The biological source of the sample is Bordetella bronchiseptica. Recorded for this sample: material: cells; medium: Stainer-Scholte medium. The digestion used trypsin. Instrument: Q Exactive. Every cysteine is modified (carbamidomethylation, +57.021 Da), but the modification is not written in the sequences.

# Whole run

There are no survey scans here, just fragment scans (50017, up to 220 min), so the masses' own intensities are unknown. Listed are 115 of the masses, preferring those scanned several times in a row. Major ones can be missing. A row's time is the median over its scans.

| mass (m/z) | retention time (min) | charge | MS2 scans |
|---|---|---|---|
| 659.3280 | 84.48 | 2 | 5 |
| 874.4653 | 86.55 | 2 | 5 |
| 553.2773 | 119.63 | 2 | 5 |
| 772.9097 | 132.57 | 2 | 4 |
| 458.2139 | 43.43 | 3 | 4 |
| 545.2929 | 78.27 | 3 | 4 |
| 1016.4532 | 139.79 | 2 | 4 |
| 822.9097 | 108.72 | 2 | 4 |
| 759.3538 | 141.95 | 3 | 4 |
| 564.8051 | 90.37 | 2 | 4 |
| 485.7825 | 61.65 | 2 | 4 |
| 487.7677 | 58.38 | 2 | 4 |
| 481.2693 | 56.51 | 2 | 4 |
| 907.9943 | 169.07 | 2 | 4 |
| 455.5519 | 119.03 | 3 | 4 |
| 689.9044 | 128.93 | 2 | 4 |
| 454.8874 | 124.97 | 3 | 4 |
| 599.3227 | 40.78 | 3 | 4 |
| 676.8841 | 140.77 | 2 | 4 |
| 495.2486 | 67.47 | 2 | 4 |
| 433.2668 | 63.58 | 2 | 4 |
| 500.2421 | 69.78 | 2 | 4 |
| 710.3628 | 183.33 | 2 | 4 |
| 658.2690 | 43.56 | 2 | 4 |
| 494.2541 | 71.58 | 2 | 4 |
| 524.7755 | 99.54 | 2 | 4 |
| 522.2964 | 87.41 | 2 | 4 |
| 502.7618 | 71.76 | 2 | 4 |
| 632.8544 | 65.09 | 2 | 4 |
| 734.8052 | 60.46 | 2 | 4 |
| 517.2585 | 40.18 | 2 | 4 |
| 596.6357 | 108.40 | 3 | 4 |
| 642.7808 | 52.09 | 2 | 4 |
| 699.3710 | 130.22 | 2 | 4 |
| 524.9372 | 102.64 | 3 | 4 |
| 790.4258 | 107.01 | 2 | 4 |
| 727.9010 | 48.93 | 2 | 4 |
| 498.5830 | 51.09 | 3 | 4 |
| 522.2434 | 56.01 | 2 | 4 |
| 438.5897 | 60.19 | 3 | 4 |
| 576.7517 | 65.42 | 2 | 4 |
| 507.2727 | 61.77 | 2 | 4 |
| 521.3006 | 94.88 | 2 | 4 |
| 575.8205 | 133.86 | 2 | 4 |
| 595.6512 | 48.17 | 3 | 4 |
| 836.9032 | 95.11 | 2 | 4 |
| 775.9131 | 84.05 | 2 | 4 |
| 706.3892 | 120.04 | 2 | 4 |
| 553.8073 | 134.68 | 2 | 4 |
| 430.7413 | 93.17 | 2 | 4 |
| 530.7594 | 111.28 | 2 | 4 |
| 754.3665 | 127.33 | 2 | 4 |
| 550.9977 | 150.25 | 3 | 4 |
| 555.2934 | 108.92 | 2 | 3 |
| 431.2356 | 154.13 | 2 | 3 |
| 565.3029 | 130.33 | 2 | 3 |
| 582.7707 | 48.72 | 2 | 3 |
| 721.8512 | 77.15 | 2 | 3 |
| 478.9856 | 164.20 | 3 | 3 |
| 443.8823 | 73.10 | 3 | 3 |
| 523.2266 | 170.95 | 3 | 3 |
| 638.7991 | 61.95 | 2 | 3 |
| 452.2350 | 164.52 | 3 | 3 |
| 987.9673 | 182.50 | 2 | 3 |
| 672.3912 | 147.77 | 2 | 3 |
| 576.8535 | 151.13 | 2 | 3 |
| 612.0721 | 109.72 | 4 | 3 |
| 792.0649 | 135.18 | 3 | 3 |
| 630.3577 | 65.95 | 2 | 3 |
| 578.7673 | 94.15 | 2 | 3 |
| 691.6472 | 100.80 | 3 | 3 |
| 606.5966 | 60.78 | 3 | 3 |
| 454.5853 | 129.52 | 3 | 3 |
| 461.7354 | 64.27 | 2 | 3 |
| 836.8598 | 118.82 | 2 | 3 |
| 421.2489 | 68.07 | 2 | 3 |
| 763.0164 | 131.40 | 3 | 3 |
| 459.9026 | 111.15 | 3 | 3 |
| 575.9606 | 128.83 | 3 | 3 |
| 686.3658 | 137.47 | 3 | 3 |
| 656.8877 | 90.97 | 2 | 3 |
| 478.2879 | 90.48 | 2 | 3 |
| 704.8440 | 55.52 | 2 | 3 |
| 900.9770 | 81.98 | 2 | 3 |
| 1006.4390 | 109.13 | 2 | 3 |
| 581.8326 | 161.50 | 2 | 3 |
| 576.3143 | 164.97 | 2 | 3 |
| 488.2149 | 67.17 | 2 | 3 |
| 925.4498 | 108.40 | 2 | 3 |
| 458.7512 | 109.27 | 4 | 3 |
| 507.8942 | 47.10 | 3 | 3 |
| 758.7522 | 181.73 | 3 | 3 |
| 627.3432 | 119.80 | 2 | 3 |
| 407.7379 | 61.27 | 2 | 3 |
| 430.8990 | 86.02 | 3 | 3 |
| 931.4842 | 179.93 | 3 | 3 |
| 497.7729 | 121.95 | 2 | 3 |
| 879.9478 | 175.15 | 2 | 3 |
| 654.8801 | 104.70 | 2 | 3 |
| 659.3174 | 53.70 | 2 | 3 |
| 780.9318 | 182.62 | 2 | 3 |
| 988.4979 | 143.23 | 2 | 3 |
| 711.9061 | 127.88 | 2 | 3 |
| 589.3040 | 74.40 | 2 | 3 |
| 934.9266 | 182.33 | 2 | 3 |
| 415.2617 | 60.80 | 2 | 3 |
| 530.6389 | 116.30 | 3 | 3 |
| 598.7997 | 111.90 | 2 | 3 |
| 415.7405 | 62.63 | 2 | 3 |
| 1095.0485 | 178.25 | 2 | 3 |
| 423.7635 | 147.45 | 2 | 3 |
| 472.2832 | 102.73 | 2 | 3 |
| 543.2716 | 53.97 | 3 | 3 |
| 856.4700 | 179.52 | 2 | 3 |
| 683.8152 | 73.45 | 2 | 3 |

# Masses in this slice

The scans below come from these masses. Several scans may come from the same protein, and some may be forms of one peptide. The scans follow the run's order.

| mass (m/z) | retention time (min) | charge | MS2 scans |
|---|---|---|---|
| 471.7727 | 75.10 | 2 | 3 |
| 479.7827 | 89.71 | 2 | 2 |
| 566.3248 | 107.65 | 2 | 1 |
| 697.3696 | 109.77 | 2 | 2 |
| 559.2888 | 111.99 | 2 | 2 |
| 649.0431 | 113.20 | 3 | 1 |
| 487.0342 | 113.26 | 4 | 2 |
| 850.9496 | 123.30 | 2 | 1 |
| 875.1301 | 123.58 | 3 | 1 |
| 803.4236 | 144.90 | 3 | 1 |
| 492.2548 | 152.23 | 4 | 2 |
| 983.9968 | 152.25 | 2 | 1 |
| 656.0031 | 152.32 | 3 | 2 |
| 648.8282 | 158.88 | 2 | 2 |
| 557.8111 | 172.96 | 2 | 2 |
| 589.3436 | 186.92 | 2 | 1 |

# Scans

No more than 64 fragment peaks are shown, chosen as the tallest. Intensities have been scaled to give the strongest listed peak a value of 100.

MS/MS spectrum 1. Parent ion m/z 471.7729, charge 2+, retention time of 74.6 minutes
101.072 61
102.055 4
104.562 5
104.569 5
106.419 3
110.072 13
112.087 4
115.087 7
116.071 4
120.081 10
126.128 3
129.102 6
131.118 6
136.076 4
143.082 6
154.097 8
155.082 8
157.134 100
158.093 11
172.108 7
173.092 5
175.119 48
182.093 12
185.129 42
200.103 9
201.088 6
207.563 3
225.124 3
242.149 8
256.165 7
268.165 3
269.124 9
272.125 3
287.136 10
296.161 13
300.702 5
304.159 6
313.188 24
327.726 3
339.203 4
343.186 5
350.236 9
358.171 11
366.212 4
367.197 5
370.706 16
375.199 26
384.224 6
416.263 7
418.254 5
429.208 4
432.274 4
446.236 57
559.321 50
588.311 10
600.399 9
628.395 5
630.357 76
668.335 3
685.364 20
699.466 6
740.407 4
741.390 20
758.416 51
Proposed sequence: ALQALAAER, probability 99%
From: UDP-N-acetylglucosamine 2-epimerase (L490_5010, A0ABR4RFA9)
Peaks accounted for:
101.072 61 immonium Q
102.055 4 immonium E
104.562 5 none
104.569 5 none
106.419 3 none
110.072 13 none
112.087 4 immonium R-NH3
115.087 7 int AA-CO
116.071 4 none
120.081 10 none
126.128 3 none
129.102 6 none
131.118 6 none
136.076 4 none
143.082 6 int AA
154.097 8 none
155.082 8 none
157.134 100 a2
158.093 11 y1-NH3
172.108 7 int QA-CO
173.092 5 int AE-CO
175.119 48 y1
182.093 12 none
185.129 42 b2
200.103 9 int QA
201.088 6 int AE
207.563 3 none
225.124 3 none
242.149 8 int LQ
256.165 7 int ALA
268.165 3 none
269.124 9 none
272.125 3 int AAE
287.136 10 y2-NH3
296.161 13 b3-NH3
300.702 5 none
304.159 6 y2
313.188 24 b3
327.726 3 none
339.203 4 none
343.186 5 none
350.236 9 none
358.171 11 y3-NH3
366.212 4 b4-H2O
367.197 5 b4-NH3
370.706 16 y7-H2O²⁺
375.199 26 y3
384.224 6 b4
416.263 7 none
418.254 5 none
429.208 4 y4-NH3
432.274 4 none
446.236 57 y4
559.321 50 y5
588.311 10 none
600.399 9 none
628.395 5 none
630.357 76 y6
668.335 3 none
685.364 20 none
699.466 6 none
740.407 4 y7-H2O
741.390 20 y7-NH3
758.416 51 y7
Probable co-eluting peptide: FRKPVVPGDQLR (3+), giving y3 416.263, b3 432.274, y5 588.311, b5 628.395, y6 685.364

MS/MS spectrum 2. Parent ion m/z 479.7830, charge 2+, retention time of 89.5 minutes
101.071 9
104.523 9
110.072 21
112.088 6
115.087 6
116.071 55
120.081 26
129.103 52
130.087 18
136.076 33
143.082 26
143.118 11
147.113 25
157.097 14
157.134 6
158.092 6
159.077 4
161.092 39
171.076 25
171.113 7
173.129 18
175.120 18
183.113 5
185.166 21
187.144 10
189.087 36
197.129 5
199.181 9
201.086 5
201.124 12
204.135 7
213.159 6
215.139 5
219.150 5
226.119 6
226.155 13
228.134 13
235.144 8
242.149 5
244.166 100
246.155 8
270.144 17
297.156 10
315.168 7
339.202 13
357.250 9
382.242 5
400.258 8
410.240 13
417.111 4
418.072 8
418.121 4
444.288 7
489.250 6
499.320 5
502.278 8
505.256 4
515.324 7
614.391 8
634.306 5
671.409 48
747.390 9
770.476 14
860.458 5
Proposed sequence: STVGVASLPK, probability 99%
From: Reactive intermediate/imine deaminase (L490_2755, A0ABR4RJQ6)
Peaks accounted for:
101.071 9 none
104.523 9 none
110.072 21 none
112.088 6 none
115.087 6 none
116.071 55 none
120.081 26 none
129.103 52 y1-H2O
130.087 18 y1-NH3
136.076 33 none
143.082 26 none
143.118 11 none
147.113 25 y1
157.097 14 none
157.134 6 none
158.092 6 none
159.077 4 none
161.092 39 a2
171.076 25 b2-H2O
171.113 7 none
173.129 18 none
175.120 18 none
183.113 5 none
185.166 21 none
187.144 10 none
189.087 36 b2
197.129 5 none
199.181 9 none
201.086 5 none
201.124 12 none
204.135 7 none
213.159 6 none
215.139 5 none
219.150 5 none
226.119 6 none
226.155 13 y2-H2O
228.134 13 int GVA
235.144 8 none
242.149 5 none
244.166 100 y2
246.155 8 none
270.144 17 b3-H2O
297.156 10 none
315.168 7 int GVAS
339.202 13 none
357.250 9 y3
382.242 5 none
400.258 8 none
410.240 13 none
417.111 4 none
418.072 8 none
418.121 4 none
444.288 7 y4
489.250 6 none
499.320 5 none
502.278 8 none
505.256 4 none
515.324 7 y5
614.391 8 y6
634.306 5 none
671.409 48 y7
747.390 9 none
770.476 14 y8
860.458 5 none

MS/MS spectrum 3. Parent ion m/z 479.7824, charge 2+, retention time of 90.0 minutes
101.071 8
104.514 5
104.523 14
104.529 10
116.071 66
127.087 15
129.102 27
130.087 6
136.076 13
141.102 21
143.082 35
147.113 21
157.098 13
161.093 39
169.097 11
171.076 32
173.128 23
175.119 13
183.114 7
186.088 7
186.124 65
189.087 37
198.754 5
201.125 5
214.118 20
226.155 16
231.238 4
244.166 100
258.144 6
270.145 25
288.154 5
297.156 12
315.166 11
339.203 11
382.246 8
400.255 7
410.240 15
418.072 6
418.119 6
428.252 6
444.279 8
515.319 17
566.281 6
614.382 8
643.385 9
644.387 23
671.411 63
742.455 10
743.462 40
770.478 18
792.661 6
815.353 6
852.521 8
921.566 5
Same precursor as scan 2. Shared peaks include scan 2's b2, y1, y2, y4, y5, y6, y7 and y8.
Proposed sequence: STVGVASLPK, probability 99%
From: Reactive intermediate/imine deaminase (L490_2755, A0ABR4RJQ6)
Peaks accounted for:
101.071 8 none
104.514 5 none
104.523 14 none
104.529 10 none
116.071 66 none
127.087 15 none
129.102 27 y1-H2O
130.087 6 y1-NH3
136.076 13 none
141.102 21 none
143.082 35 none
147.113 21 y1
157.098 13 none
161.093 39 a2
169.097 11 none
171.076 32 b2-H2O
173.128 23 none
175.119 13 none
183.114 7 none
186.088 7 none
186.124 65 none
189.087 37 b2
198.754 5 none
201.125 5 none
214.118 20 none
226.155 16 y2-H2O
231.238 4 none
244.166 100 y2
258.144 6 int TVG
270.145 25 b3-H2O
288.154 5 b3
297.156 12 none
315.166 11 int GVAS
339.203 11 none
382.246 8 none
400.255 7 none
410.240 15 none
418.072 6 none
418.119 6 none
428.252 6 none
444.279 8 y4
515.319 17 y5
566.281 6 none
614.382 8 y6
643.385 9 none
644.387 23 none
671.411 63 y7
742.455 10 none
743.462 40 none
770.478 18 y8
792.661 6 none
815.353 6 none
852.521 8 none
921.566 5 none

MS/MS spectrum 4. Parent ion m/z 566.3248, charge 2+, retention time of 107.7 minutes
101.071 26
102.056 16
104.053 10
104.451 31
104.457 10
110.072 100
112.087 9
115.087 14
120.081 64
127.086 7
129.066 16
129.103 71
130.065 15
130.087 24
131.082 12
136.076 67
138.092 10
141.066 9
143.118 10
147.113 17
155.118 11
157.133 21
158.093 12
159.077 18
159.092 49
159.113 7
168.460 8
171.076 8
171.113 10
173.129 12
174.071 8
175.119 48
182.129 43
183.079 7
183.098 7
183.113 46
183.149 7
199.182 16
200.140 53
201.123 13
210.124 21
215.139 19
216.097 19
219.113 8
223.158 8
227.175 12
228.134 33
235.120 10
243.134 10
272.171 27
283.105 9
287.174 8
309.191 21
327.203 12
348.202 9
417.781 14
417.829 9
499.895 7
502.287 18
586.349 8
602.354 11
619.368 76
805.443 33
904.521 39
Proposed sequence: QVVWPLHPR, probability 99%
From: UDP-N-acetylglucosamine 2-epimerase (L490_5010, A0ABR4RFA9)
Peaks accounted for:
101.071 26 a1
102.056 16 none
104.053 10 none
104.451 31 none
104.457 10 none
110.072 100 immonium H
112.087 9 immonium R-NH3
115.087 14 none
120.081 64 none
127.086 7 none
129.066 16 none
129.103 71 none
130.065 15 none
130.087 24 none
131.082 12 none
136.076 67 none
138.092 10 none
141.066 9 none
143.118 10 none
147.113 17 none
155.118 11 none
157.133 21 none
158.093 12 y1-NH3
159.077 18 none
159.092 49 immonium W
159.113 7 none
168.460 8 none
171.076 8 none
171.113 10 none
173.129 12 none
174.071 8 none
175.119 48 y1
182.129 43 none
183.079 7 none
183.098 7 none
183.113 46 none
183.149 7 none
199.182 16 none
200.140 53 a2
201.123 13 none
210.124 21 b2-H2O
215.139 19 none
216.097 19 none
219.113 8 none
223.158 8 none
227.175 12 none
228.134 33 b2
235.120 10 int HP
243.134 10 none
272.171 27 y2
283.105 9 none
287.174 8 none
309.191 21 b3-H2O
327.203 12 b3
348.202 9 int PLH
417.781 14 none
417.829 9 none
499.895 7 none
502.287 18 none
586.349 8 none
602.354 11 none
619.368 76 y5
805.443 33 y6
904.521 39 y7

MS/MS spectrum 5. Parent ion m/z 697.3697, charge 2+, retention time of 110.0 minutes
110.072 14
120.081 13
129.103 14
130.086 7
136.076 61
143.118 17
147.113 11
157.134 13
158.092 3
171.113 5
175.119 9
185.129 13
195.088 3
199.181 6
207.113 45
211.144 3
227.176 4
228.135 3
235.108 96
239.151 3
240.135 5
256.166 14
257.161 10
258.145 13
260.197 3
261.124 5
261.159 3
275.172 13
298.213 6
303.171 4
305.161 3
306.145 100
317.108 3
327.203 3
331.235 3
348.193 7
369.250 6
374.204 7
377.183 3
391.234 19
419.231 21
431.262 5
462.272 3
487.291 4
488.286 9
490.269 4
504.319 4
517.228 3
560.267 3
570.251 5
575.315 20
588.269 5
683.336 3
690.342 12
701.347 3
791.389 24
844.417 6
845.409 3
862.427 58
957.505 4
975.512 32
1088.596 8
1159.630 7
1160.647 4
Proposed sequence: YAALIATDSGGVQK, probability 99%
From: UDP-N-acetylglucosamine 2-epimerase (L490_5010, A0ABR4RFA9)
Peaks accounted for:
110.072 14 none
120.081 13 none
129.103 14 y1-H2O
130.086 7 y1-NH3
136.076 61 immonium Y
143.118 17 none
147.113 11 y1
157.134 13 int AL-CO
158.092 3 none
171.113 5 none
175.119 9 none
185.129 13 int AL
195.088 3 none
199.181 6 int LI-CO
207.113 45 a2
211.144 3 none
227.176 4 int LI
228.135 3 int VQ
235.108 96 b2
239.151 3 none
240.135 5 none
256.166 14 int AAL
257.161 10 y2-H2O
258.145 13 y2-NH3
260.197 3 none
261.124 5 none
261.159 3 none
275.172 13 y2
298.213 6 int ALI
303.171 4 none
305.161 3 none
306.145 100 b3
317.108 3 int DSGG
327.203 3 none
331.235 3 none
348.193 7 none
369.250 6 int AALI
374.204 7 none
377.183 3 none
391.234 19 a4
419.231 21 b4
431.262 5 y4
462.272 3 none
487.291 4 none
488.286 9 y5
490.269 4 none
504.319 4 none
517.228 3 none
560.267 3 none
570.251 5 none
575.315 20 y6
588.269 5 none
683.336 3 none
690.342 12 y7
701.347 3 none
791.389 24 y8
844.417 6 y9-H2O
845.409 3 none
862.427 58 y9
957.505 4 y10-H2O
975.512 32 y10
1088.596 8 y11
1159.630 7 y12
1160.647 4 none

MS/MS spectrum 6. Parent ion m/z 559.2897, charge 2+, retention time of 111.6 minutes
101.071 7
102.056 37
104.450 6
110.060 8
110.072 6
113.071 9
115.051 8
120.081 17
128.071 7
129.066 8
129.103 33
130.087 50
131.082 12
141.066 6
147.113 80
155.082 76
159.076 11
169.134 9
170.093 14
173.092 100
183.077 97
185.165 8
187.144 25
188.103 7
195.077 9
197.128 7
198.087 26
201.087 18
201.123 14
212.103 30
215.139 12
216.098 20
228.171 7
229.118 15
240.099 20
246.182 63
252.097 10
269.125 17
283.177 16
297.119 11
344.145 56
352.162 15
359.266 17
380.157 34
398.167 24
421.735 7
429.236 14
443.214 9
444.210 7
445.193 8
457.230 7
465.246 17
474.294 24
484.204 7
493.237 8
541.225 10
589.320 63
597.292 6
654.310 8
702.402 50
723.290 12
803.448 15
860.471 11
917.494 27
Proposed sequence: EAGGTLDDIVK, probability 99%
From: Reactive intermediate/imine deaminase (L490_2755, A0ABR4RJQ6)
Peaks accounted for:
101.071 7 int AG-CO
102.056 37 a1
104.450 6 none
110.060 8 none
110.072 6 none
113.071 9 none
115.051 8 int GG
120.081 17 none
128.071 7 none
129.066 8 int AG
129.103 33 y1-H2O
130.087 50 y1-NH3
131.082 12 int GT-CO
141.066 6 int GT-H2O
147.113 80 y1
155.082 76 none
159.076 11 int GT
169.134 9 none
170.093 14 none
173.092 100 a2
183.077 97 b2-H2O
185.165 8 none
187.144 25 int TL-CO
188.103 7 none
195.077 9 none
197.128 7 int TL-H2O
198.087 26 int GGT-H2O
201.087 18 b2
201.123 14 int LD-CO
212.103 30 none
215.139 12 int TL
216.098 20 int GGT
228.171 7 y2-H2O
229.118 15 int LD
240.099 20 b3-H2O
246.182 63 y2
252.097 10 none
269.125 17 none
283.177 16 none
297.119 11 b4-H2O
344.145 56 int LDD
352.162 15 none
359.266 17 y3
380.157 34 none
398.167 24 b5-H2O
421.735 7 y8-H2O²⁺
429.236 14 none
443.214 9 int DDIV
444.210 7 none
445.193 8 int TLDD
457.230 7 int LDDI
465.246 17 none
474.294 24 y4
484.204 7 none
493.237 8 none
541.225 10 none
589.320 63 y5
597.292 6 none
654.310 8 none
702.402 50 y6
723.290 12 none
803.448 15 y7
860.471 11 y8
917.494 27 y9

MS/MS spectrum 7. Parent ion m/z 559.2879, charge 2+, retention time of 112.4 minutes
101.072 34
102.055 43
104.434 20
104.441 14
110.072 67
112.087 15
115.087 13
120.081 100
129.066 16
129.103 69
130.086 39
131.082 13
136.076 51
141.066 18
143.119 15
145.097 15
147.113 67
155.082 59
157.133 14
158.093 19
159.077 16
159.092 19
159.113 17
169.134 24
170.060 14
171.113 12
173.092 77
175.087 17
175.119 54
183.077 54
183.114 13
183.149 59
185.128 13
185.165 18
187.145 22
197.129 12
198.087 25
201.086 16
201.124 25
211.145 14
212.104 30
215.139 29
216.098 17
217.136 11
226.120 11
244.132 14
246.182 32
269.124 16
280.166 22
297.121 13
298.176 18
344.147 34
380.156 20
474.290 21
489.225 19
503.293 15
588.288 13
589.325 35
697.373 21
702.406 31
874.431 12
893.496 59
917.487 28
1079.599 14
The same precursor as scan 6. Recurring here: scan 6's b2, y1, y2, y4, y5, y6 and y9.
Proposed sequence: EAGGTLDDIVK, probability 99%
From: Reactive intermediate/imine deaminase (L490_2755, A0ABR4RJQ6)
Peaks accounted for:
101.072 34 none
102.055 43 a1
104.434 20 none
104.441 14 none
110.072 67 none
112.087 15 none
115.087 13 none
120.081 100 none
129.066 16 none
129.103 69 y1-H2O
130.086 39 y1-NH3
131.082 13 none
136.076 51 none
141.066 18 none
143.119 15 none
145.097 15 none
147.113 67 y1
155.082 59 none
157.133 14 none
158.093 19 none
159.077 16 none
159.092 19 none
159.113 17 none
169.134 24 none
170.060 14 none
171.113 12 none
173.092 77 a2
175.087 17 none
175.119 54 none
183.077 54 b2-H2O
183.114 13 none
183.149 59 none
185.128 13 none
185.165 18 none
187.145 22 none
197.129 12 none
198.087 25 int GGT-H2O
201.086 16 b2
201.124 25 none
211.145 14 none
212.104 30 none
215.139 29 none
216.098 17 int GGT
217.136 11 none
226.120 11 none
244.132 14 none
246.182 32 y2
269.124 16 none
280.166 22 none
297.121 13 b4-H2O
298.176 18 none
344.147 34 int LDD
380.156 20 none
474.290 21 y4
489.225 19 none
503.293 15 none
588.288 13 none
589.325 35 y5
697.373 21 none
702.406 31 y6
874.431 12 none
893.496 59 none
917.487 28 y9
1079.599 14 none

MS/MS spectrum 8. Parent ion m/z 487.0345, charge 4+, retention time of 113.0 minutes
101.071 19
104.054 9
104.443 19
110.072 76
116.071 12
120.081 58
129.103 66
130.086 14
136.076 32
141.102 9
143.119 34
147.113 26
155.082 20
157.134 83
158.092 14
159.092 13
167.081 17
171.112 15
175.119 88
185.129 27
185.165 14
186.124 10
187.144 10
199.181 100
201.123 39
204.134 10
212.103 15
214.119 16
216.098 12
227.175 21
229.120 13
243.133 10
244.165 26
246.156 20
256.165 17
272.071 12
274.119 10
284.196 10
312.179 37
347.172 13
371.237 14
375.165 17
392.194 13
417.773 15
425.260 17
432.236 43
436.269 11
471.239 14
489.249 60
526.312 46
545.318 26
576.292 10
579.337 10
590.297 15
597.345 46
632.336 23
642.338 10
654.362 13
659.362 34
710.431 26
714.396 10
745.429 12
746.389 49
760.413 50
Proposed sequence: ALAAHGLKPGGYVLATIHR, probability 90%
From: UDP-N-acetylglucosamine 2-epimerase (L490_5010, A0ABR4RFA9)
Peaks accounted for:
101.071 19 none
104.054 9 none
104.443 19 none
110.072 76 immonium H
116.071 12 none
120.081 58 none
129.103 66 none
130.086 14 none
136.076 32 immonium Y
141.102 9 none
143.119 34 none
147.113 26 none
155.082 20 none
157.134 83 a2
158.092 14 y1-NH3
159.092 13 none
167.081 17 none
171.112 15 none
175.119 88 y1
185.129 27 b2
185.165 14 none
186.124 10 none
187.144 10 none
199.181 100 none
201.123 39 none
204.134 10 none
212.103 15 int PGG
214.119 16 none
216.098 12 none
227.175 21 none
229.120 13 none
243.133 10 none
244.165 26 none
246.156 20 none
256.165 17 b3
272.071 12 none
274.119 10 none
284.196 10 int VLA
312.179 37 y2
347.172 13 none
371.237 14 none
375.165 17 int PGGY
392.194 13 none
417.773 15 none
425.260 17 y3
432.236 43 none
436.269 11 int HGLK
471.239 14 none
489.249 60 none
526.312 46 y4
545.318 26 b17³⁺
576.292 10 none
579.337 10 y5-H2O
590.297 15 none
597.345 46 y5
632.336 23 none
642.338 10 none
654.362 13 none
659.362 34 none
710.431 26 y6
714.396 10 none
745.429 12 b8-NH3
746.389 49 none
760.413 50 none

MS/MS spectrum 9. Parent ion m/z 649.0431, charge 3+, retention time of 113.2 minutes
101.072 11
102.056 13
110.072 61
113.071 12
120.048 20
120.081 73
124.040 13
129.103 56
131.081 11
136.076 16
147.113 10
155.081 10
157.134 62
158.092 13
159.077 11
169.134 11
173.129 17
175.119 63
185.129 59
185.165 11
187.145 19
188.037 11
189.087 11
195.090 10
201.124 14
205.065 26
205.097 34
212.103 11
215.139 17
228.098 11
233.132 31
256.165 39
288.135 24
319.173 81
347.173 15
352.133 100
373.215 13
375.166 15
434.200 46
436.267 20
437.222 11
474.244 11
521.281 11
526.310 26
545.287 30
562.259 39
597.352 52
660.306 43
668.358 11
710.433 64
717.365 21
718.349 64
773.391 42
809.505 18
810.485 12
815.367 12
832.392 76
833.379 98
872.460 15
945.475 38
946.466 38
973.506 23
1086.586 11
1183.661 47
Same neutral mass as scan 8, at another charge and at about the same time. Shared peaks include scan 8's b2, b3, y1, y4, y5 and y6.
Proposed sequence: ALAAHGLKPGGYVLATIHR, probability 99%
From: UDP-N-acetylglucosamine 2-epimerase (L490_5010, A0ABR4RFA9)
Peaks accounted for:
101.072 11 none
102.056 13 none
110.072 61 immonium H
113.071 12 none
120.048 20 none
120.081 73 none
124.040 13 none
129.103 56 none
131.081 11 none
136.076 16 immonium Y
147.113 10 none
155.081 10 none
157.134 62 a2
158.092 13 y1-NH3
159.077 11 none
169.134 11 none
173.129 17 none
175.119 63 y1
185.129 59 b2
185.165 11 none
187.145 19 none
188.037 11 none
189.087 11 none
195.090 10 none
201.124 14 none
205.065 26 none
205.097 34 none
212.103 11 int PGG
215.139 17 none
228.098 11 none
233.132 31 none
256.165 39 b3
288.135 24 none
319.173 81 none
347.173 15 none
352.133 100 none
373.215 13 none
375.166 15 int PGGY
434.200 46 none
436.267 20 int HGLK
437.222 11 none
474.244 11 none
521.281 11 b6
526.310 26 y4
545.287 30 none
562.259 39 none
597.352 52 y5
660.306 43 none
668.358 11 none
710.433 64 y6
717.365 21 none
718.349 64 none
773.391 42 none
809.505 18 y7
810.485 12 none
815.367 12 none
832.392 76 none
833.379 98 none
872.460 15 none
945.475 38 none
946.466 38 none
973.506 23 none
1086.586 11 none
1183.661 47 y11
Probable co-eluting peptide: LTGSGTQTQVTVLDANGQR (3+), giving b2 215.139, y4 474.244, y6 660.306, y7 773.391, y8 872.460, y9 973.506

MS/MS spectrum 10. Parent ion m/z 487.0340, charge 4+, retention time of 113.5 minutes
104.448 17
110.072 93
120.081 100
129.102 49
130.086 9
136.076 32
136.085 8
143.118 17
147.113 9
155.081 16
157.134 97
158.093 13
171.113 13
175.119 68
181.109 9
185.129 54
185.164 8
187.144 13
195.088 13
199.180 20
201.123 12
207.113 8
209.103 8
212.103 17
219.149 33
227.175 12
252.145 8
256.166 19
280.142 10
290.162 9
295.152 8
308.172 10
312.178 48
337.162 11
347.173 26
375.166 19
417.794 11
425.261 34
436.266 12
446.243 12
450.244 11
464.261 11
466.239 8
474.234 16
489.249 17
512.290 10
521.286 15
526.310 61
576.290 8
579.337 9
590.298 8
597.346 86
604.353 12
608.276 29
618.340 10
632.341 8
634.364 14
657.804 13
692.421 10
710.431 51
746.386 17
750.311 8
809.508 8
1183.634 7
The same neutral mass as scan 9, in a different charge state and at about the same time. Shared peaks include scan 9's b2, b3, b6, y1, y4, y5 and y6.
Proposed sequence: ALAAHGLKPGGYVLATIHR, probability 99%
From: UDP-N-acetylglucosamine 2-epimerase (L490_5010, A0ABR4RFA9)
Peaks accounted for:
104.448 17 none
110.072 93 immonium H
120.081 100 none
129.102 49 none
130.086 9 none
136.076 32 immonium Y
136.085 8 none
143.118 17 int GL-CO
147.113 9 none
155.081 16 int PG
157.134 97 a2
158.093 13 y1-NH3
171.113 13 int GL
175.119 68 y1
181.109 9 int AH-CO
185.129 54 b2
185.164 8 none
187.144 13 none
195.088 13 int HG
199.180 20 none
201.123 12 none
207.113 8 none
209.103 8 int AH
212.103 17 int PGG
219.149 33 none
227.175 12 none
252.145 8 none
256.166 19 b3
280.142 10 int AAH
290.162 9 none
295.152 8 y2-NH3
308.172 10 int HGL
312.178 48 y2
337.162 11 int AAHG
347.173 26 none
375.166 19 int PGGY
417.794 11 none
425.261 34 y3
436.266 12 a5
446.243 12 none
450.244 11 none
464.261 11 b5
466.239 8 none
474.234 16 int PGGYV
489.249 17 none
512.290 10 none
521.286 15 b6
526.310 61 y4
576.290 8 none
579.337 9 y5-H2O
590.298 8 none
597.346 86 y5
604.353 12 none
608.276 29 none
618.340 10 none
632.341 8 none
634.364 14 b7
657.804 13 none
692.421 10 y6-H2O
710.431 51 y6
746.386 17 none
750.311 8 none
809.508 8 none
1183.634 7 none

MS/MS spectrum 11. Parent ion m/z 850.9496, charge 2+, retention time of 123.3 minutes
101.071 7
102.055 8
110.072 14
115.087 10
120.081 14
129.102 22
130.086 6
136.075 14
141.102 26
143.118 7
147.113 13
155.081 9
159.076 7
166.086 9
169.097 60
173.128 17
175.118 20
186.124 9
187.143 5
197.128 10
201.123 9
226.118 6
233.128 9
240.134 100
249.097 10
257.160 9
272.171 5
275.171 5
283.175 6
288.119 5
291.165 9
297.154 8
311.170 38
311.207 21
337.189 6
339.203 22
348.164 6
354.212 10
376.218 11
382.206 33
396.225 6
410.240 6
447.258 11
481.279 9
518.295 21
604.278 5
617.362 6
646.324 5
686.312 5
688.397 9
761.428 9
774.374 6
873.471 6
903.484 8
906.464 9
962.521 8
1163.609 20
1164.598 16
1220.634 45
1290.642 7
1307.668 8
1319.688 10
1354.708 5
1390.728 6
Proposed sequence: AAPAAVGPYSQAVAATGAK, probability 95%
From: Reactive intermediate/imine deaminase (L490_2755, A0ABR4RJQ6)
Peaks accounted for:
101.071 7 immonium Q
102.055 8 none
110.072 14 none
115.087 10 a2
120.081 14 none
129.102 22 y1-H2O
130.086 6 y1-NH3
136.075 14 immonium Y
141.102 26 int AP-CO
143.118 7 none
147.113 13 y1
155.081 9 int GP
159.076 7 int TG
166.086 9 none
169.097 60 int AP
173.128 17 none
175.118 20 none
186.124 9 none
187.143 5 none
197.128 10 none
201.123 9 y2-NH3
226.118 6 none
233.128 9 none
240.134 100 b3
249.097 10 none
257.160 9 y3-H2O
272.171 5 none
275.171 5 y3
283.175 6 a4
288.119 5 none
291.165 9 none
297.154 8 none
311.170 38 b4
311.207 21 none
337.189 6 none
339.203 22 int PAAV
348.164 6 none
354.212 10 a5
376.218 11 y4
382.206 33 b5
396.225 6 int PAAVG
410.240 6 none
447.258 11 y5
481.279 9 b6
518.295 21 y6
604.278 5 none
617.362 6 y7
646.324 5 none
686.312 5 none
688.397 9 y8
761.428 9 none
774.374 6 none
873.471 6 none
903.484 8 y10
906.464 9 none
962.521 8 none
1163.609 20 y12
1164.598 16 none
1220.634 45 y13
1290.642 7 none
1307.668 8 b15-H2O
1319.688 10 y14
1354.708 5 none
1390.728 6 y15

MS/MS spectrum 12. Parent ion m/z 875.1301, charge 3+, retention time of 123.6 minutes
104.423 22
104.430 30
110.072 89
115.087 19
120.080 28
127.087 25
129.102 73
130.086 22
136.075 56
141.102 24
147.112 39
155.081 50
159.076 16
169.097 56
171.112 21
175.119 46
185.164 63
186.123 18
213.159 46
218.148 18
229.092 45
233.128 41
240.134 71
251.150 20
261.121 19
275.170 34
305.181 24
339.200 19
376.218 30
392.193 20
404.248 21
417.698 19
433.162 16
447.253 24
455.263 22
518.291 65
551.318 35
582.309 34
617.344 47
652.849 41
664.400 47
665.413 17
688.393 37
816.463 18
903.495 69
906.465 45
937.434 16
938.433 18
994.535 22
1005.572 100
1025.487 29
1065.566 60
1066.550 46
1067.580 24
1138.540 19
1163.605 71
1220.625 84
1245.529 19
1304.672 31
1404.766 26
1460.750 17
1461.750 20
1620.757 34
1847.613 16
Compared with scan 11, this peptide measures about 922.48 Da heavier. Recurring here: that scan's y3, y4, y5, y6, y8, y10, y12 and y13. Shifted by that mass: that scan's b5 to 1304.672 (b13 here).
Proposed sequence: SKQIIHTDAAPAAVGPYSQAVAATGAK, probability 99%
From: Reactive intermediate/imine deaminase (L490_2755, A0ABR4RJQ6)
Peaks accounted for:
104.423 22 none
104.430 30 none
110.072 89 immonium H
115.087 19 none
120.080 28 none
127.087 25 int GP-CO
129.102 73 y1-H2O
130.086 22 y1-NH3
136.075 56 immonium Y
141.102 24 int AP-CO
147.112 39 y1
155.081 50 int GP
159.076 16 int TG
169.097 56 int AP
171.112 21 int AV
175.119 46 none
185.164 63 none
186.123 18 none
213.159 46 none
218.148 18 y2
229.092 45 none
233.128 41 int PY-CO
240.134 71 int AAP
251.150 20 int IH
261.121 19 int PY
275.170 34 y3
305.181 24 none
339.200 19 int PAAV
376.218 30 y4
392.193 20 none
404.248 21 none
417.698 19 none
433.162 16 none
447.253 24 y5
455.263 22 none
518.291 65 y6
551.318 35 none
582.309 34 y12²⁺
617.344 47 b12²⁺
652.849 41 b13²⁺
664.400 47 none
665.413 17 none
688.393 37 y8
816.463 18 y9
903.495 69 y10
906.465 45 b8-NH3
937.434 16 none
938.433 18 none
994.535 22 b9
1005.572 100 none
1025.487 29 none
1065.566 60 b10
1066.550 46 y11
1067.580 24 none
1138.540 19 none
1163.605 71 y12
1220.625 84 y13
1245.529 19 none
1304.672 31 b13
1404.766 26 none
1460.750 17 none
1461.750 20 y16
1620.757 34 none
1847.613 16 none

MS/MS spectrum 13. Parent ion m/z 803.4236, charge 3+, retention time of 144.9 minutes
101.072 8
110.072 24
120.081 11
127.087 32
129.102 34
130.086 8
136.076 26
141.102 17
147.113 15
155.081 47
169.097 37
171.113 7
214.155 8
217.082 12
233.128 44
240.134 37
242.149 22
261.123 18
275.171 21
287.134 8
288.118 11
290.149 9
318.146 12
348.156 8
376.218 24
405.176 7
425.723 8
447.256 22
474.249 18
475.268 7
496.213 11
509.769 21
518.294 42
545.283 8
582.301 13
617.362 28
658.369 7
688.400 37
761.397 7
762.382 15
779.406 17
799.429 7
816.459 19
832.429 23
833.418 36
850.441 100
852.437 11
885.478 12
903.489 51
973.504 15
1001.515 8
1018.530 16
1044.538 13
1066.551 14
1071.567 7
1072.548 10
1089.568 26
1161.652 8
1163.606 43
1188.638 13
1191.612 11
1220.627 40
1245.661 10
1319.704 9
Relative to scan 12, this peptide measures about 215.12 Da lighter. Recurring here: that scan's y6, y8, y9, y10, y11, y12, y12²⁺ and y13. Shifted by that mass, divided by the ion's charge: scan 12's b9 to 779.406 (b7 here), b10 to 850.441 (b8 here), b13 to 1089.568 (b11 here), b13²⁺ to 545.283 (b11²⁺ here).
Proposed sequence: QIIHTDAAPAAVGPYSQAVAATGAK, probability 99%
From: Reactive intermediate/imine deaminase (L490_2755, A0ABR4RJQ6)
Peaks accounted for:
101.072 8 a1
110.072 24 immonium H
120.081 11 none
127.087 32 int GP-CO
129.102 34 y1-H2O
130.086 8 y1-NH3
136.076 26 immonium Y
141.102 17 int AP-CO
147.113 15 y1
155.081 47 int GP
169.097 37 int AP
171.113 7 int AV
214.155 8 a2
217.082 12 int TD
233.128 44 int PY-CO
240.134 37 int AAP
242.149 22 b2
261.123 18 int PY
275.171 21 y3
287.134 8 int SQA
288.118 11 int TDA
290.149 9 none
318.146 12 int GPY
348.156 8 int PYS
376.218 24 y4
405.176 7 int GPYS
425.723 8 b8²⁺
447.256 22 y5
474.249 18 b9²⁺
475.268 7 b4-NH3
496.213 11 none
509.769 21 b10²⁺
518.294 42 y6
545.283 8 b11²⁺
582.301 13 y12²⁺
617.362 28 y7
658.369 7 none
688.400 37 y8
761.397 7 b7-H2O
762.382 15 b7-NH3
779.406 17 b7
799.429 7 y9-NH3
816.459 19 y9
832.429 23 b8-H2O
833.418 36 b8-NH3
850.441 100 b8
852.437 11 none
885.478 12 y10-H2O
903.489 51 y10
973.504 15 none
1001.515 8 b10-NH3
1018.530 16 b10
1044.538 13 none
1066.551 14 y11
1071.567 7 b11-H2O
1072.548 10 b11-NH3
1089.568 26 b11
1161.652 8 none
1163.606 43 y12
1188.638 13 b12
1191.612 11 none
1220.627 40 y13
1245.661 10 b13
1319.704 9 y14

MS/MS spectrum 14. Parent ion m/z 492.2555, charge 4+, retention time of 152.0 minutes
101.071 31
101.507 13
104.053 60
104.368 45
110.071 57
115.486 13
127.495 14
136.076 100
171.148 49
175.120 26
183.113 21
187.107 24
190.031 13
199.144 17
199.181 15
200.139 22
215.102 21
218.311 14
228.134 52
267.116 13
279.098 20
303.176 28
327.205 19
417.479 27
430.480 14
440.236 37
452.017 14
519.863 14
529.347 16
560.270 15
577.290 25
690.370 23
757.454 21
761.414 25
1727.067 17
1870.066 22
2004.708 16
Proposed sequence: VVQVGDVMYDVALHHGAR, probability 90%
From: UDP-N-acetylglucosamine 2-epimerase (L490_5010, A0ABR4RFA9)
Peaks accounted for:
101.071 31 immonium Q
101.507 13 none
104.053 60 immonium M
104.368 45 none
110.071 57 immonium H
115.486 13 none
127.495 14 none
136.076 100 immonium Y
171.148 49 a2
175.120 26 y1
183.113 21 none
187.107 24 int DV-CO
190.031 13 none
199.144 17 b2
199.181 15 none
200.139 22 int VQ-CO
215.102 21 int DV
218.311 14 none
228.134 52 int VQ
267.116 13 none
279.098 20 int YD
303.176 28 y3
327.205 19 b3
417.479 27 none
430.480 14 none
440.236 37 y4
452.017 14 none
519.863 14 none
529.347 16 none
560.270 15 y5-NH3
577.290 25 y5
690.370 23 y6
757.454 21 none
761.414 25 y7
1727.067 17 none
1870.066 22 none
2004.708 16 none

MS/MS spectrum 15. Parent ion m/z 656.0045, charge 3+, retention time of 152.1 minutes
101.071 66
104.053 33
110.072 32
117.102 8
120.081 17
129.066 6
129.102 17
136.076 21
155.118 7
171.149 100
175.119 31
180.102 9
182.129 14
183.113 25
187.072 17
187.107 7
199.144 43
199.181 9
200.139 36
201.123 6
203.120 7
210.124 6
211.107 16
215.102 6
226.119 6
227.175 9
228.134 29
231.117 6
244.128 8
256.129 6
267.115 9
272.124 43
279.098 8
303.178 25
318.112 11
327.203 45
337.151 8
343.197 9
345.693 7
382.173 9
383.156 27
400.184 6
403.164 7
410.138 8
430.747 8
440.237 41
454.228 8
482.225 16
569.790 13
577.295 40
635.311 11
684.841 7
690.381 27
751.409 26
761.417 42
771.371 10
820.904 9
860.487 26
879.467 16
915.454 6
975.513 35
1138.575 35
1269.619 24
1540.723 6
Same neutral mass as scan 14, in a different charge state and at about the same time. The peaks in common include scan 14's b2, b3, y1, y3, y4, y5, y6 and y7.
Proposed sequence: VVQVGDVMYDVALHHGAR, probability 99%
From: UDP-N-acetylglucosamine 2-epimerase (L490_5010, A0ABR4RFA9)
Peaks accounted for:
101.071 66 immonium Q
104.053 33 immonium M
110.072 32 immonium H
117.102 8 none
120.081 17 none
129.066 6 int GA
129.102 17 none
136.076 21 immonium Y
155.118 7 none
171.149 100 a2
175.119 31 y1
180.102 9 none
182.129 14 none
183.113 25 none
187.072 17 none
187.107 7 int DV-CO
199.144 43 b2
199.181 9 none
200.139 36 int VQ-CO
201.123 6 none
203.120 7 int VM-CO
210.124 6 none
211.107 16 none
215.102 6 int DV
226.119 6 none
227.175 9 none
228.134 29 int VQ
231.117 6 int VM
244.128 8 none
256.129 6 none
267.115 9 none
272.124 43 int VGD
279.098 8 int YD
303.178 25 y3
318.112 11 none
327.203 45 b3
337.151 8 none
343.197 9 none
345.693 7 y6²⁺
382.173 9 none
383.156 27 none
400.184 6 int QVGD
403.164 7 int GDVM
410.138 8 int MYD
430.747 8 y8²⁺
440.237 41 y4
454.228 8 none
482.225 16 none
569.790 13 y10²⁺
577.295 40 y5
635.311 11 y11²⁺
684.841 7 y12²⁺
690.381 27 y6
751.409 26 none
761.417 42 y7
771.371 10 none
820.904 9 none
860.487 26 y8
879.467 16 none
915.454 6 none
975.513 35 y9
1138.575 35 y10
1269.619 24 y11
1540.723 6 y14

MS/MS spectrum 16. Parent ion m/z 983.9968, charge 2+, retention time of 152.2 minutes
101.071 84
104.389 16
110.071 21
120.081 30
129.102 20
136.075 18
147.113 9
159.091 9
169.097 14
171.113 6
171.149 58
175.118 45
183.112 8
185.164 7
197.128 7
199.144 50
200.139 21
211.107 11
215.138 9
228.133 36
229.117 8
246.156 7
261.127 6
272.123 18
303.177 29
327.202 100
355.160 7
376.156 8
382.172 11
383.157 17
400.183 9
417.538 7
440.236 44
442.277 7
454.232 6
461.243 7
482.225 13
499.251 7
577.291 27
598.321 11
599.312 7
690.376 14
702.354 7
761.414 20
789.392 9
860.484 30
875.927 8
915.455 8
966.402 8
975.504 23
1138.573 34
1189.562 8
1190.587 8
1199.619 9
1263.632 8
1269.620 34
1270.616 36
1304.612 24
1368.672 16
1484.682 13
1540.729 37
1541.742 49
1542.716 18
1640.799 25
Proposed sequence: VVQVGDVMYDVALHHGAR selected as M+1, probability 99%
From: UDP-N-acetylglucosamine 2-epimerase (L490_5010, A0ABR4RFA9)
Peaks accounted for:
101.071 84 immonium Q
104.389 16 none
110.071 21 immonium H
120.081 30 none
129.102 20 none
136.075 18 immonium Y
147.113 9 none
159.091 9 none
169.097 14 none
171.113 6 int VA
171.149 58 a2
175.118 45 y1
183.112 8 none
185.164 7 none
197.128 7 none
199.144 50 b2
200.139 21 int VQ-CO
211.107 11 none
215.138 9 none
228.133 36 int VQ
229.117 8 none
246.156 7 y2
261.127 6 none
272.123 18 int VGD
303.177 29 y3
327.202 100 b3
355.160 7 none
376.156 8 none
382.172 11 none
383.157 17 none
400.183 9 int QVGD
417.538 7 none
440.236 44 y4
442.277 7 none
454.232 6 none
461.243 7 none
482.225 13 none
499.251 7 none
577.291 27 y5
598.321 11 b6
599.312 7 none
690.376 14 y6
702.354 7 none
761.414 20 y7
789.392 9 none
860.484 30 y8
875.927 8 y16-NH3²⁺
915.455 8 none
966.402 8 none
975.504 23 y9
1138.573 34 y10
1189.562 8 none
1190.587 8 none
1199.619 9 none
1263.632 8 none
1269.620 34 y11
1270.616 36 y11 iso1
1304.612 24 none
1368.672 16 y12
1484.682 13 none
1540.729 37 y14
1541.742 49 y14 iso1
1542.716 18 none
1640.799 25 none

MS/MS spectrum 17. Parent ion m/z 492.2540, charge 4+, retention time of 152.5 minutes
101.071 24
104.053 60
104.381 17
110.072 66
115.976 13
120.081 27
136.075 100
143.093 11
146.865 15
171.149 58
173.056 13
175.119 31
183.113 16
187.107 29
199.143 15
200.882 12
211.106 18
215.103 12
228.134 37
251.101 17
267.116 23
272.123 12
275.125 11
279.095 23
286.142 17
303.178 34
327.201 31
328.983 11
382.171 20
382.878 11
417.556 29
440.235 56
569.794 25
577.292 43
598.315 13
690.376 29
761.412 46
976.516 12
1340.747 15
The same neutral mass as scan 15, at another charge and at about the same time. Recurring here: scan 15's b3, y1, y3, y4, y5, y6, y7 and y10²⁺.
Proposed sequence: VVQVGDVMYDVALHHGAR, probability 99%
From: UDP-N-acetylglucosamine 2-epimerase (L490_5010, A0ABR4RFA9)
Peaks accounted for:
101.071 24 immonium Q
104.053 60 immonium M
104.381 17 none
110.072 66 immonium H
115.976 13 none
120.081 27 none
136.075 100 immonium Y
143.093 11 none
146.865 15 none
171.149 58 a2
173.056 13 int GD
175.119 31 y1
183.113 16 none
187.107 29 int DV-CO
199.143 15 b2
200.882 12 none
211.106 18 none
215.103 12 int DV
228.134 37 int VQ
251.101 17 int YD-CO
267.116 23 none
272.123 12 int VGD
275.125 11 int HH
279.095 23 int YD
286.142 17 none
303.178 34 y3
327.201 31 b3
328.983 11 none
382.171 20 none
382.878 11 none
417.556 29 none
440.235 56 y4
569.794 25 y10²⁺
577.292 43 y5
598.315 13 b6
690.376 29 y6
761.412 46 y7
976.516 12 none
1340.747 15 none

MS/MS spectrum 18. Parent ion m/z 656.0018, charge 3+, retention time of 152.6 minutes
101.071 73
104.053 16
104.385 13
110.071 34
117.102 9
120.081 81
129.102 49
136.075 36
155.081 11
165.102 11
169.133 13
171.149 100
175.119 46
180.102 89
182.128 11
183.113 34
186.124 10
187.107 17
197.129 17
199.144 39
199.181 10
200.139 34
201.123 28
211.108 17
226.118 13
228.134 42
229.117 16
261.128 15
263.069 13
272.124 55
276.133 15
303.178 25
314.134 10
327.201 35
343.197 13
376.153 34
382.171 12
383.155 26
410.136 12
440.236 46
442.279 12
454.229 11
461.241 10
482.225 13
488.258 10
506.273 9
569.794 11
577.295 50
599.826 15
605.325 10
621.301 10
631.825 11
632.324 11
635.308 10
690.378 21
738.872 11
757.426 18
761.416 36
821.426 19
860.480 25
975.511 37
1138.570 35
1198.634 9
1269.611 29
Same neutral mass as scan 17, at another charge and at about the same time. Recurring here: that scan's b3, y1, y3, y4, y5, y6, y7 and y10²⁺.
Proposed sequence: VVQVGDVMYDVALHHGAR, probability 99%
From: UDP-N-acetylglucosamine 2-epimerase (L490_5010, A0ABR4RFA9)
Peaks accounted for:
101.071 73 immonium Q
104.053 16 immonium M
104.385 13 none
110.071 34 immonium H
117.102 9 none
120.081 81 none
129.102 49 none
136.075 36 immonium Y
155.081 11 none
165.102 11 none
169.133 13 none
171.149 100 a2
175.119 46 y1
180.102 89 none
182.128 11 none
183.113 34 none
186.124 10 none
187.107 17 none
197.129 17 none
199.144 39 b2
199.181 10 none
200.139 34 none
201.123 28 none
211.108 17 none
226.118 13 none
228.134 42 none
229.117 16 none
261.128 15 none
263.069 13 none
272.124 55 int VGD
276.133 15 none
303.178 25 y3
314.134 10 none
327.201 35 b3
343.197 13 none
376.153 34 none
382.171 12 none
383.155 26 none
410.136 12 int MYD
440.236 46 y4
442.279 12 none
454.229 11 none
461.241 10 none
482.225 13 none
488.258 10 y9²⁺
506.273 9 none
569.794 11 y10²⁺
577.295 50 y5
599.826 15 none
605.325 10 none
621.301 10 none
631.825 11 none
632.324 11 none
635.308 10 y11²⁺
690.378 21 y6
738.872 11 none
757.426 18 none
761.416 36 y7
821.426 19 none
860.480 25 y8
975.511 37 y9
1138.570 35 y10
1198.634 9 none
1269.611 29 y11

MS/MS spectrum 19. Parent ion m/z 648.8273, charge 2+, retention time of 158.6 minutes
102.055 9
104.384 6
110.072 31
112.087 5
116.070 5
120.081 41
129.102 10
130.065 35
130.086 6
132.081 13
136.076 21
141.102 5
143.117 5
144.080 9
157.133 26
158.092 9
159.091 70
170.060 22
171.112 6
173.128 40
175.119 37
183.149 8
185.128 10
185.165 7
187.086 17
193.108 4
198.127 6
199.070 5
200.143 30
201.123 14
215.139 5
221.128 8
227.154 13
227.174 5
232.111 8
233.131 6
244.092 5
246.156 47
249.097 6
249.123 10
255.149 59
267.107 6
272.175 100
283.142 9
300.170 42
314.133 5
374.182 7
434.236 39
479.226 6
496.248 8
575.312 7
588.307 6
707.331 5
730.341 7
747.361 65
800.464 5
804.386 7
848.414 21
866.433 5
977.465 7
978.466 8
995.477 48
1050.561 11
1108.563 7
Proposed sequence: WLFTPTDSATR selected as M+2, probability 99%
From: UDP-N-acetylglucosamine 2-epimerase (L490_5010, A0ABR4RFA9)
Peaks accounted for:
102.055 9 none
104.384 6 none
110.072 31 none
112.087 5 immonium R-NH3
116.070 5 none
120.081 41 immonium F
129.102 10 none
130.065 35 none
130.086 6 none
132.081 13 none
136.076 21 none
141.102 5 none
143.117 5 none
144.080 9 none
157.133 26 none
158.092 9 y1-NH3
159.091 70 immonium W
170.060 22 none
171.112 6 none
173.128 40 none
175.119 37 y1
183.149 8 none
185.128 10 none
185.165 7 none
187.086 17 none
193.108 4 none
198.127 6 none
199.070 5 none
200.143 30 none
201.123 14 none
215.139 5 none
221.128 8 int FT-CO
227.154 13 none
227.174 5 none
232.111 8 none
233.131 6 none
244.092 5 none
246.156 47 none
249.097 6 none
249.123 10 int FT
255.149 59 none
267.107 6 none
272.175 100 a2
283.142 9 none
300.170 42 b2
314.133 5 int PTD
374.182 7 y7²⁺
434.236 39 y4
479.226 6 none
496.248 8 none
575.312 7 none
588.307 6 none
707.331 5 none
730.341 7 y7-NH3
747.361 65 y7
800.464 5 none
804.386 7 none
848.414 21 y8
866.433 5 none
977.465 7 y9-H2O
978.466 8 y9-H2O iso1
995.477 48 y9
1050.561 11 none
1108.563 7 y10

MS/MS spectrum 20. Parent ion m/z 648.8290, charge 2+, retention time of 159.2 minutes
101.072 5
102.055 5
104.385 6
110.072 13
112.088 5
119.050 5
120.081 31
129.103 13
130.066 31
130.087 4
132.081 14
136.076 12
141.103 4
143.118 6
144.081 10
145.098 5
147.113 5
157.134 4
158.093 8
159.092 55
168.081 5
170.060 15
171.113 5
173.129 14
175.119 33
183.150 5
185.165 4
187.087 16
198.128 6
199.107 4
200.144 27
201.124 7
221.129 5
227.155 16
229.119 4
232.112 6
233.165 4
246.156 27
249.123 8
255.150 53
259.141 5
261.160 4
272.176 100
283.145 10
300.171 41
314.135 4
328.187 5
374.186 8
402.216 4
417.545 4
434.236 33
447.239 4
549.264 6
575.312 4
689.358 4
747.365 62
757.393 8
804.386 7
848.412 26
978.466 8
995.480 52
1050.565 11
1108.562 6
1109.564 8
Proposed sequence: WLFTPTDSATR selected as M+2, probability 99%
From: UDP-N-acetylglucosamine 2-epimerase (L490_5010, A0ABR4RFA9)
Peaks accounted for:
101.072 5 none
102.055 5 none
104.385 6 none
110.072 13 none
112.088 5 immonium R-NH3
119.050 5 none
120.081 31 immonium F
129.103 13 none
130.066 31 none
130.087 4 none
132.081 14 none
136.076 12 none
141.103 4 none
143.118 6 none
144.081 10 none
145.098 5 none
147.113 5 none
157.134 4 none
158.093 8 y1-NH3
159.092 55 immonium W
168.081 5 none
170.060 15 none
171.113 5 int TP-CO
173.129 14 none
175.119 33 y1
183.150 5 none
185.165 4 none
187.087 16 none
198.128 6 none
199.107 4 int TP
200.144 27 none
201.124 7 none
221.129 5 int FT-CO
227.155 16 none
229.119 4 none
232.112 6 none
233.165 4 int LF-CO
246.156 27 none
249.123 8 int FT
255.150 53 none
259.141 5 y2-NH3
261.160 4 int LF
272.176 100 a2
283.145 10 none
300.171 41 b2
314.135 4 int PTD
328.187 5 none
374.186 8 y7²⁺
402.216 4 none
417.545 4 none
434.236 33 y4
447.239 4 b3
549.264 6 y5
575.312 4 none
689.358 4 none
747.365 62 y7
757.393 8 none
804.386 7 none
848.412 26 y8
978.466 8 none
995.480 52 y9
1050.565 11 none
1108.562 6 y10
1109.564 8 y10 iso1

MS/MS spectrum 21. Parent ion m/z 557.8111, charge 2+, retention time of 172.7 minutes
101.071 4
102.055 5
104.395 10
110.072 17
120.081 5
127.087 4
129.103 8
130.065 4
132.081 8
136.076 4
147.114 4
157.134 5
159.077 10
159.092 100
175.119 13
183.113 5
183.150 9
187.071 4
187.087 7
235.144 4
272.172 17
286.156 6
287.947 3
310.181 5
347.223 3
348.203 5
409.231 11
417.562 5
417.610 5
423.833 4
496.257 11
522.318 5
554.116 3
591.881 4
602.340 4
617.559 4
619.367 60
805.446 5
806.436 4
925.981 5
Relative to scan 4, this peptide measures about 17.03 Da lighter. Recurring here: scan 4's y1, y2, y5 and y6. Moved by the same mass: scan 4's b3 to 310.181.
Proposed sequence: (-17.03)-QVVWPLHPR, probability 99%
From: UDP-N-acetylglucosamine 2-epimerase (L490_5010, A0ABR4RFA9)
Peaks accounted for:
101.071 4 immonium Q
102.055 5 none
104.395 10 none
110.072 17 immonium H
120.081 5 none
127.087 4 none
129.103 8 none
130.065 4 none
132.081 8 none
136.076 4 none
147.114 4 none
157.134 5 none
159.077 10 none
159.092 100 immonium W
175.119 13 y1
183.113 5 a2
183.150 9 none
187.071 4 none
187.087 7 none
235.144 4 none
272.172 17 y2
286.156 6 int VW
287.947 3 none
310.181 5 b3
347.223 3 none
348.203 5 int PLH
409.231 11 y3
417.562 5 none
417.610 5 none
423.833 4 none
496.257 11 b4
522.318 5 y4
554.116 3 none
591.881 4 none
602.340 4 y5-NH3
617.559 4 none
619.367 60 y5
805.446 5 y6
806.436 4 none
925.981 5 none

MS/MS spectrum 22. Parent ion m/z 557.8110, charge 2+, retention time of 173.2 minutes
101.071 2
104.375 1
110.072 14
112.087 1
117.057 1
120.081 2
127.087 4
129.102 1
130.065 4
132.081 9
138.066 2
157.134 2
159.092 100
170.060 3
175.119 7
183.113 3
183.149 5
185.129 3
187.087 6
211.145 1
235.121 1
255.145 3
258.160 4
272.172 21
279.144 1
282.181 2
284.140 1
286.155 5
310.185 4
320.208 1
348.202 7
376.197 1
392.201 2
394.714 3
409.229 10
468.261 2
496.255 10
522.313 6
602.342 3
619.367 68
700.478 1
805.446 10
Same precursor as scan 21. The peaks in common include that scan's b4, y1, y2, y3, y4, y5 and y6.
Proposed sequence: (-17.03)-QVVWPLHPR, probability 99%
From: UDP-N-acetylglucosamine 2-epimerase (L490_5010, A0ABR4RFA9)
Peaks accounted for:
101.071 2 immonium Q
104.375 1 none
110.072 14 immonium H
112.087 1 immonium R-NH3
117.057 1 none
120.081 2 none
127.087 4 none
129.102 1 none
130.065 4 none
132.081 9 none
138.066 2 none
157.134 2 none
159.092 100 immonium W
170.060 3 none
175.119 7 y1
183.113 3 a2
183.149 5 int PL-CO
185.129 3 none
187.087 6 none
211.145 1 int PL
235.121 1 none
255.145 3 y2-NH3
258.160 4 int VW-CO
272.172 21 y2
279.144 1 none
282.181 2 a3
284.140 1 int WP
286.155 5 int VW
310.185 4 y5²⁺
320.208 1 none
348.202 7 int PLH
376.197 1 none
392.201 2 y3-NH3
394.714 3 y6-NH3²⁺
409.229 10 y3
468.261 2 a4
496.255 10 b4
522.313 6 y4
602.342 3 y5-NH3
619.367 68 y5
700.478 1 none
805.446 10 y6

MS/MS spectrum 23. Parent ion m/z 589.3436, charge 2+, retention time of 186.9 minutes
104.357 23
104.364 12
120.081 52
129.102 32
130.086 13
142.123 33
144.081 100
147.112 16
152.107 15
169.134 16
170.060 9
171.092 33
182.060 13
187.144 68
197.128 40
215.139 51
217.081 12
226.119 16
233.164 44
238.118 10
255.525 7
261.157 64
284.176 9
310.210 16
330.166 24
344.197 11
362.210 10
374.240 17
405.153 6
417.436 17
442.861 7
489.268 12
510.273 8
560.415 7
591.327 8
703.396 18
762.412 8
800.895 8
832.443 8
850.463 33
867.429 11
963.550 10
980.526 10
Proposed sequence: LTLFLTDLNK, probability 99%
From: Reactive intermediate/imine deaminase (L490_2755, A0ABR4RJQ6)
Peaks accounted for:
104.357 23 none
104.364 12 none
120.081 52 immonium F
129.102 32 y1-H2O
130.086 13 y1-NH3
142.123 33 none
144.081 100 none
147.112 16 y1
152.107 15 none
169.134 16 none
170.060 9 none
171.092 33 none
182.060 13 none
187.144 68 a2
197.128 40 b2-H2O
215.139 51 b2
217.081 12 int TD
226.119 16 none
233.164 44 none
238.118 10 none
255.525 7 none
261.157 64 y2
284.176 9 none
310.210 16 b3-H2O
330.166 24 int LTD
344.197 11 int TLF-H2O
362.210 10 int TLF
374.240 17 y3
405.153 6 none
417.436 17 none
442.861 7 none
489.268 12 y4
510.273 8 none
560.415 7 none
591.327 8 none
703.396 18 y6
762.412 8 none
800.895 8 none
832.443 8 y7-H2O
850.463 33 y7
867.429 11 none
963.550 10 y8
980.526 10 none

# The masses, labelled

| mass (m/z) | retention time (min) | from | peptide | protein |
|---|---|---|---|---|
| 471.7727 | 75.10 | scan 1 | ALQALAAER | UDP-N-acetylglucosamine 2-epimerase (A0ABR4RFA9) |
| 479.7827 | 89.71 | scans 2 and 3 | STVGVASLPK | Reactive intermediate/imine deaminase (A0ABR4RJQ6) |
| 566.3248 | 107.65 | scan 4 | QVVWPLHPR | UDP-N-acetylglucosamine 2-epimerase (A0ABR4RFA9) |
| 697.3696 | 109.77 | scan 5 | YAALIATDSGGVQK | UDP-N-acetylglucosamine 2-epimerase (A0ABR4RFA9) |
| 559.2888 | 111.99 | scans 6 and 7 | EAGGTLDDIVK | Reactive intermediate/imine deaminase (A0ABR4RJQ6) |
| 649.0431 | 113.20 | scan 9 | ALAAHGLKPGGYVLATIHR | UDP-N-acetylglucosamine 2-epimerase (A0ABR4RFA9) |
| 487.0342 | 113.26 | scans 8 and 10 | ALAAHGLKPGGYVLATIHR | UDP-N-acetylglucosamine 2-epimerase (A0ABR4RFA9) |
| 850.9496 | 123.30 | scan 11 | AAPAAVGPYSQAVAATGAK | Reactive intermediate/imine deaminase (A0ABR4RJQ6) |
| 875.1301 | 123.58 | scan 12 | SKQIIHTDAAPAAVGPYSQAVAATGAK | Reactive intermediate/imine deaminase (A0ABR4RJQ6) |
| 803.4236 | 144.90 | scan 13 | QIIHTDAAPAAVGPYSQAVAATGAK | Reactive intermediate/imine deaminase (A0ABR4RJQ6) |
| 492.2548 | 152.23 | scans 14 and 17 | VVQVGDVMYDVALHHGAR | UDP-N-acetylglucosamine 2-epimerase (A0ABR4RFA9) |
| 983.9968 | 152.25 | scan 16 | VVQVGDVMYDVALHHGAR selected as M+1 | UDP-N-acetylglucosamine 2-epimerase (A0ABR4RFA9) |
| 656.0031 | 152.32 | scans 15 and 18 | VVQVGDVMYDVALHHGAR | UDP-N-acetylglucosamine 2-epimerase (A0ABR4RFA9) |
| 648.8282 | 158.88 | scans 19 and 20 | WLFTPTDSATR selected as M+2 | UDP-N-acetylglucosamine 2-epimerase (A0ABR4RFA9) |
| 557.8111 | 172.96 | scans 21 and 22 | (-17.03)-QVVWPLHPR | UDP-N-acetylglucosamine 2-epimerase (A0ABR4RFA9) |
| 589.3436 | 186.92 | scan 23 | LTLFLTDLNK | Reactive intermediate/imine deaminase (A0ABR4RJQ6) |

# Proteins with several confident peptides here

- Scans 1, 4, 5, 8, 9, 10, 14, 15, 16, 17, 18, 19, 20, 21 and 22: 6 peptides of UDP-N-acetylglucosamine 2-epimerase (L490_5010, A0ABR4RFA9). These scans cover residues 145-155, 167-184, 191-209, 225-242 and 277-290 of its 362 residues.
- Scans 2, 3, 6, 7, 11, 12, 13 and 23: 6 peptides of Reactive intermediate/imine deaminase (L490_2755, A0ABR4RJQ6). These scans cover residues 2-28, 67-87 and 107-116 of its 128 residues.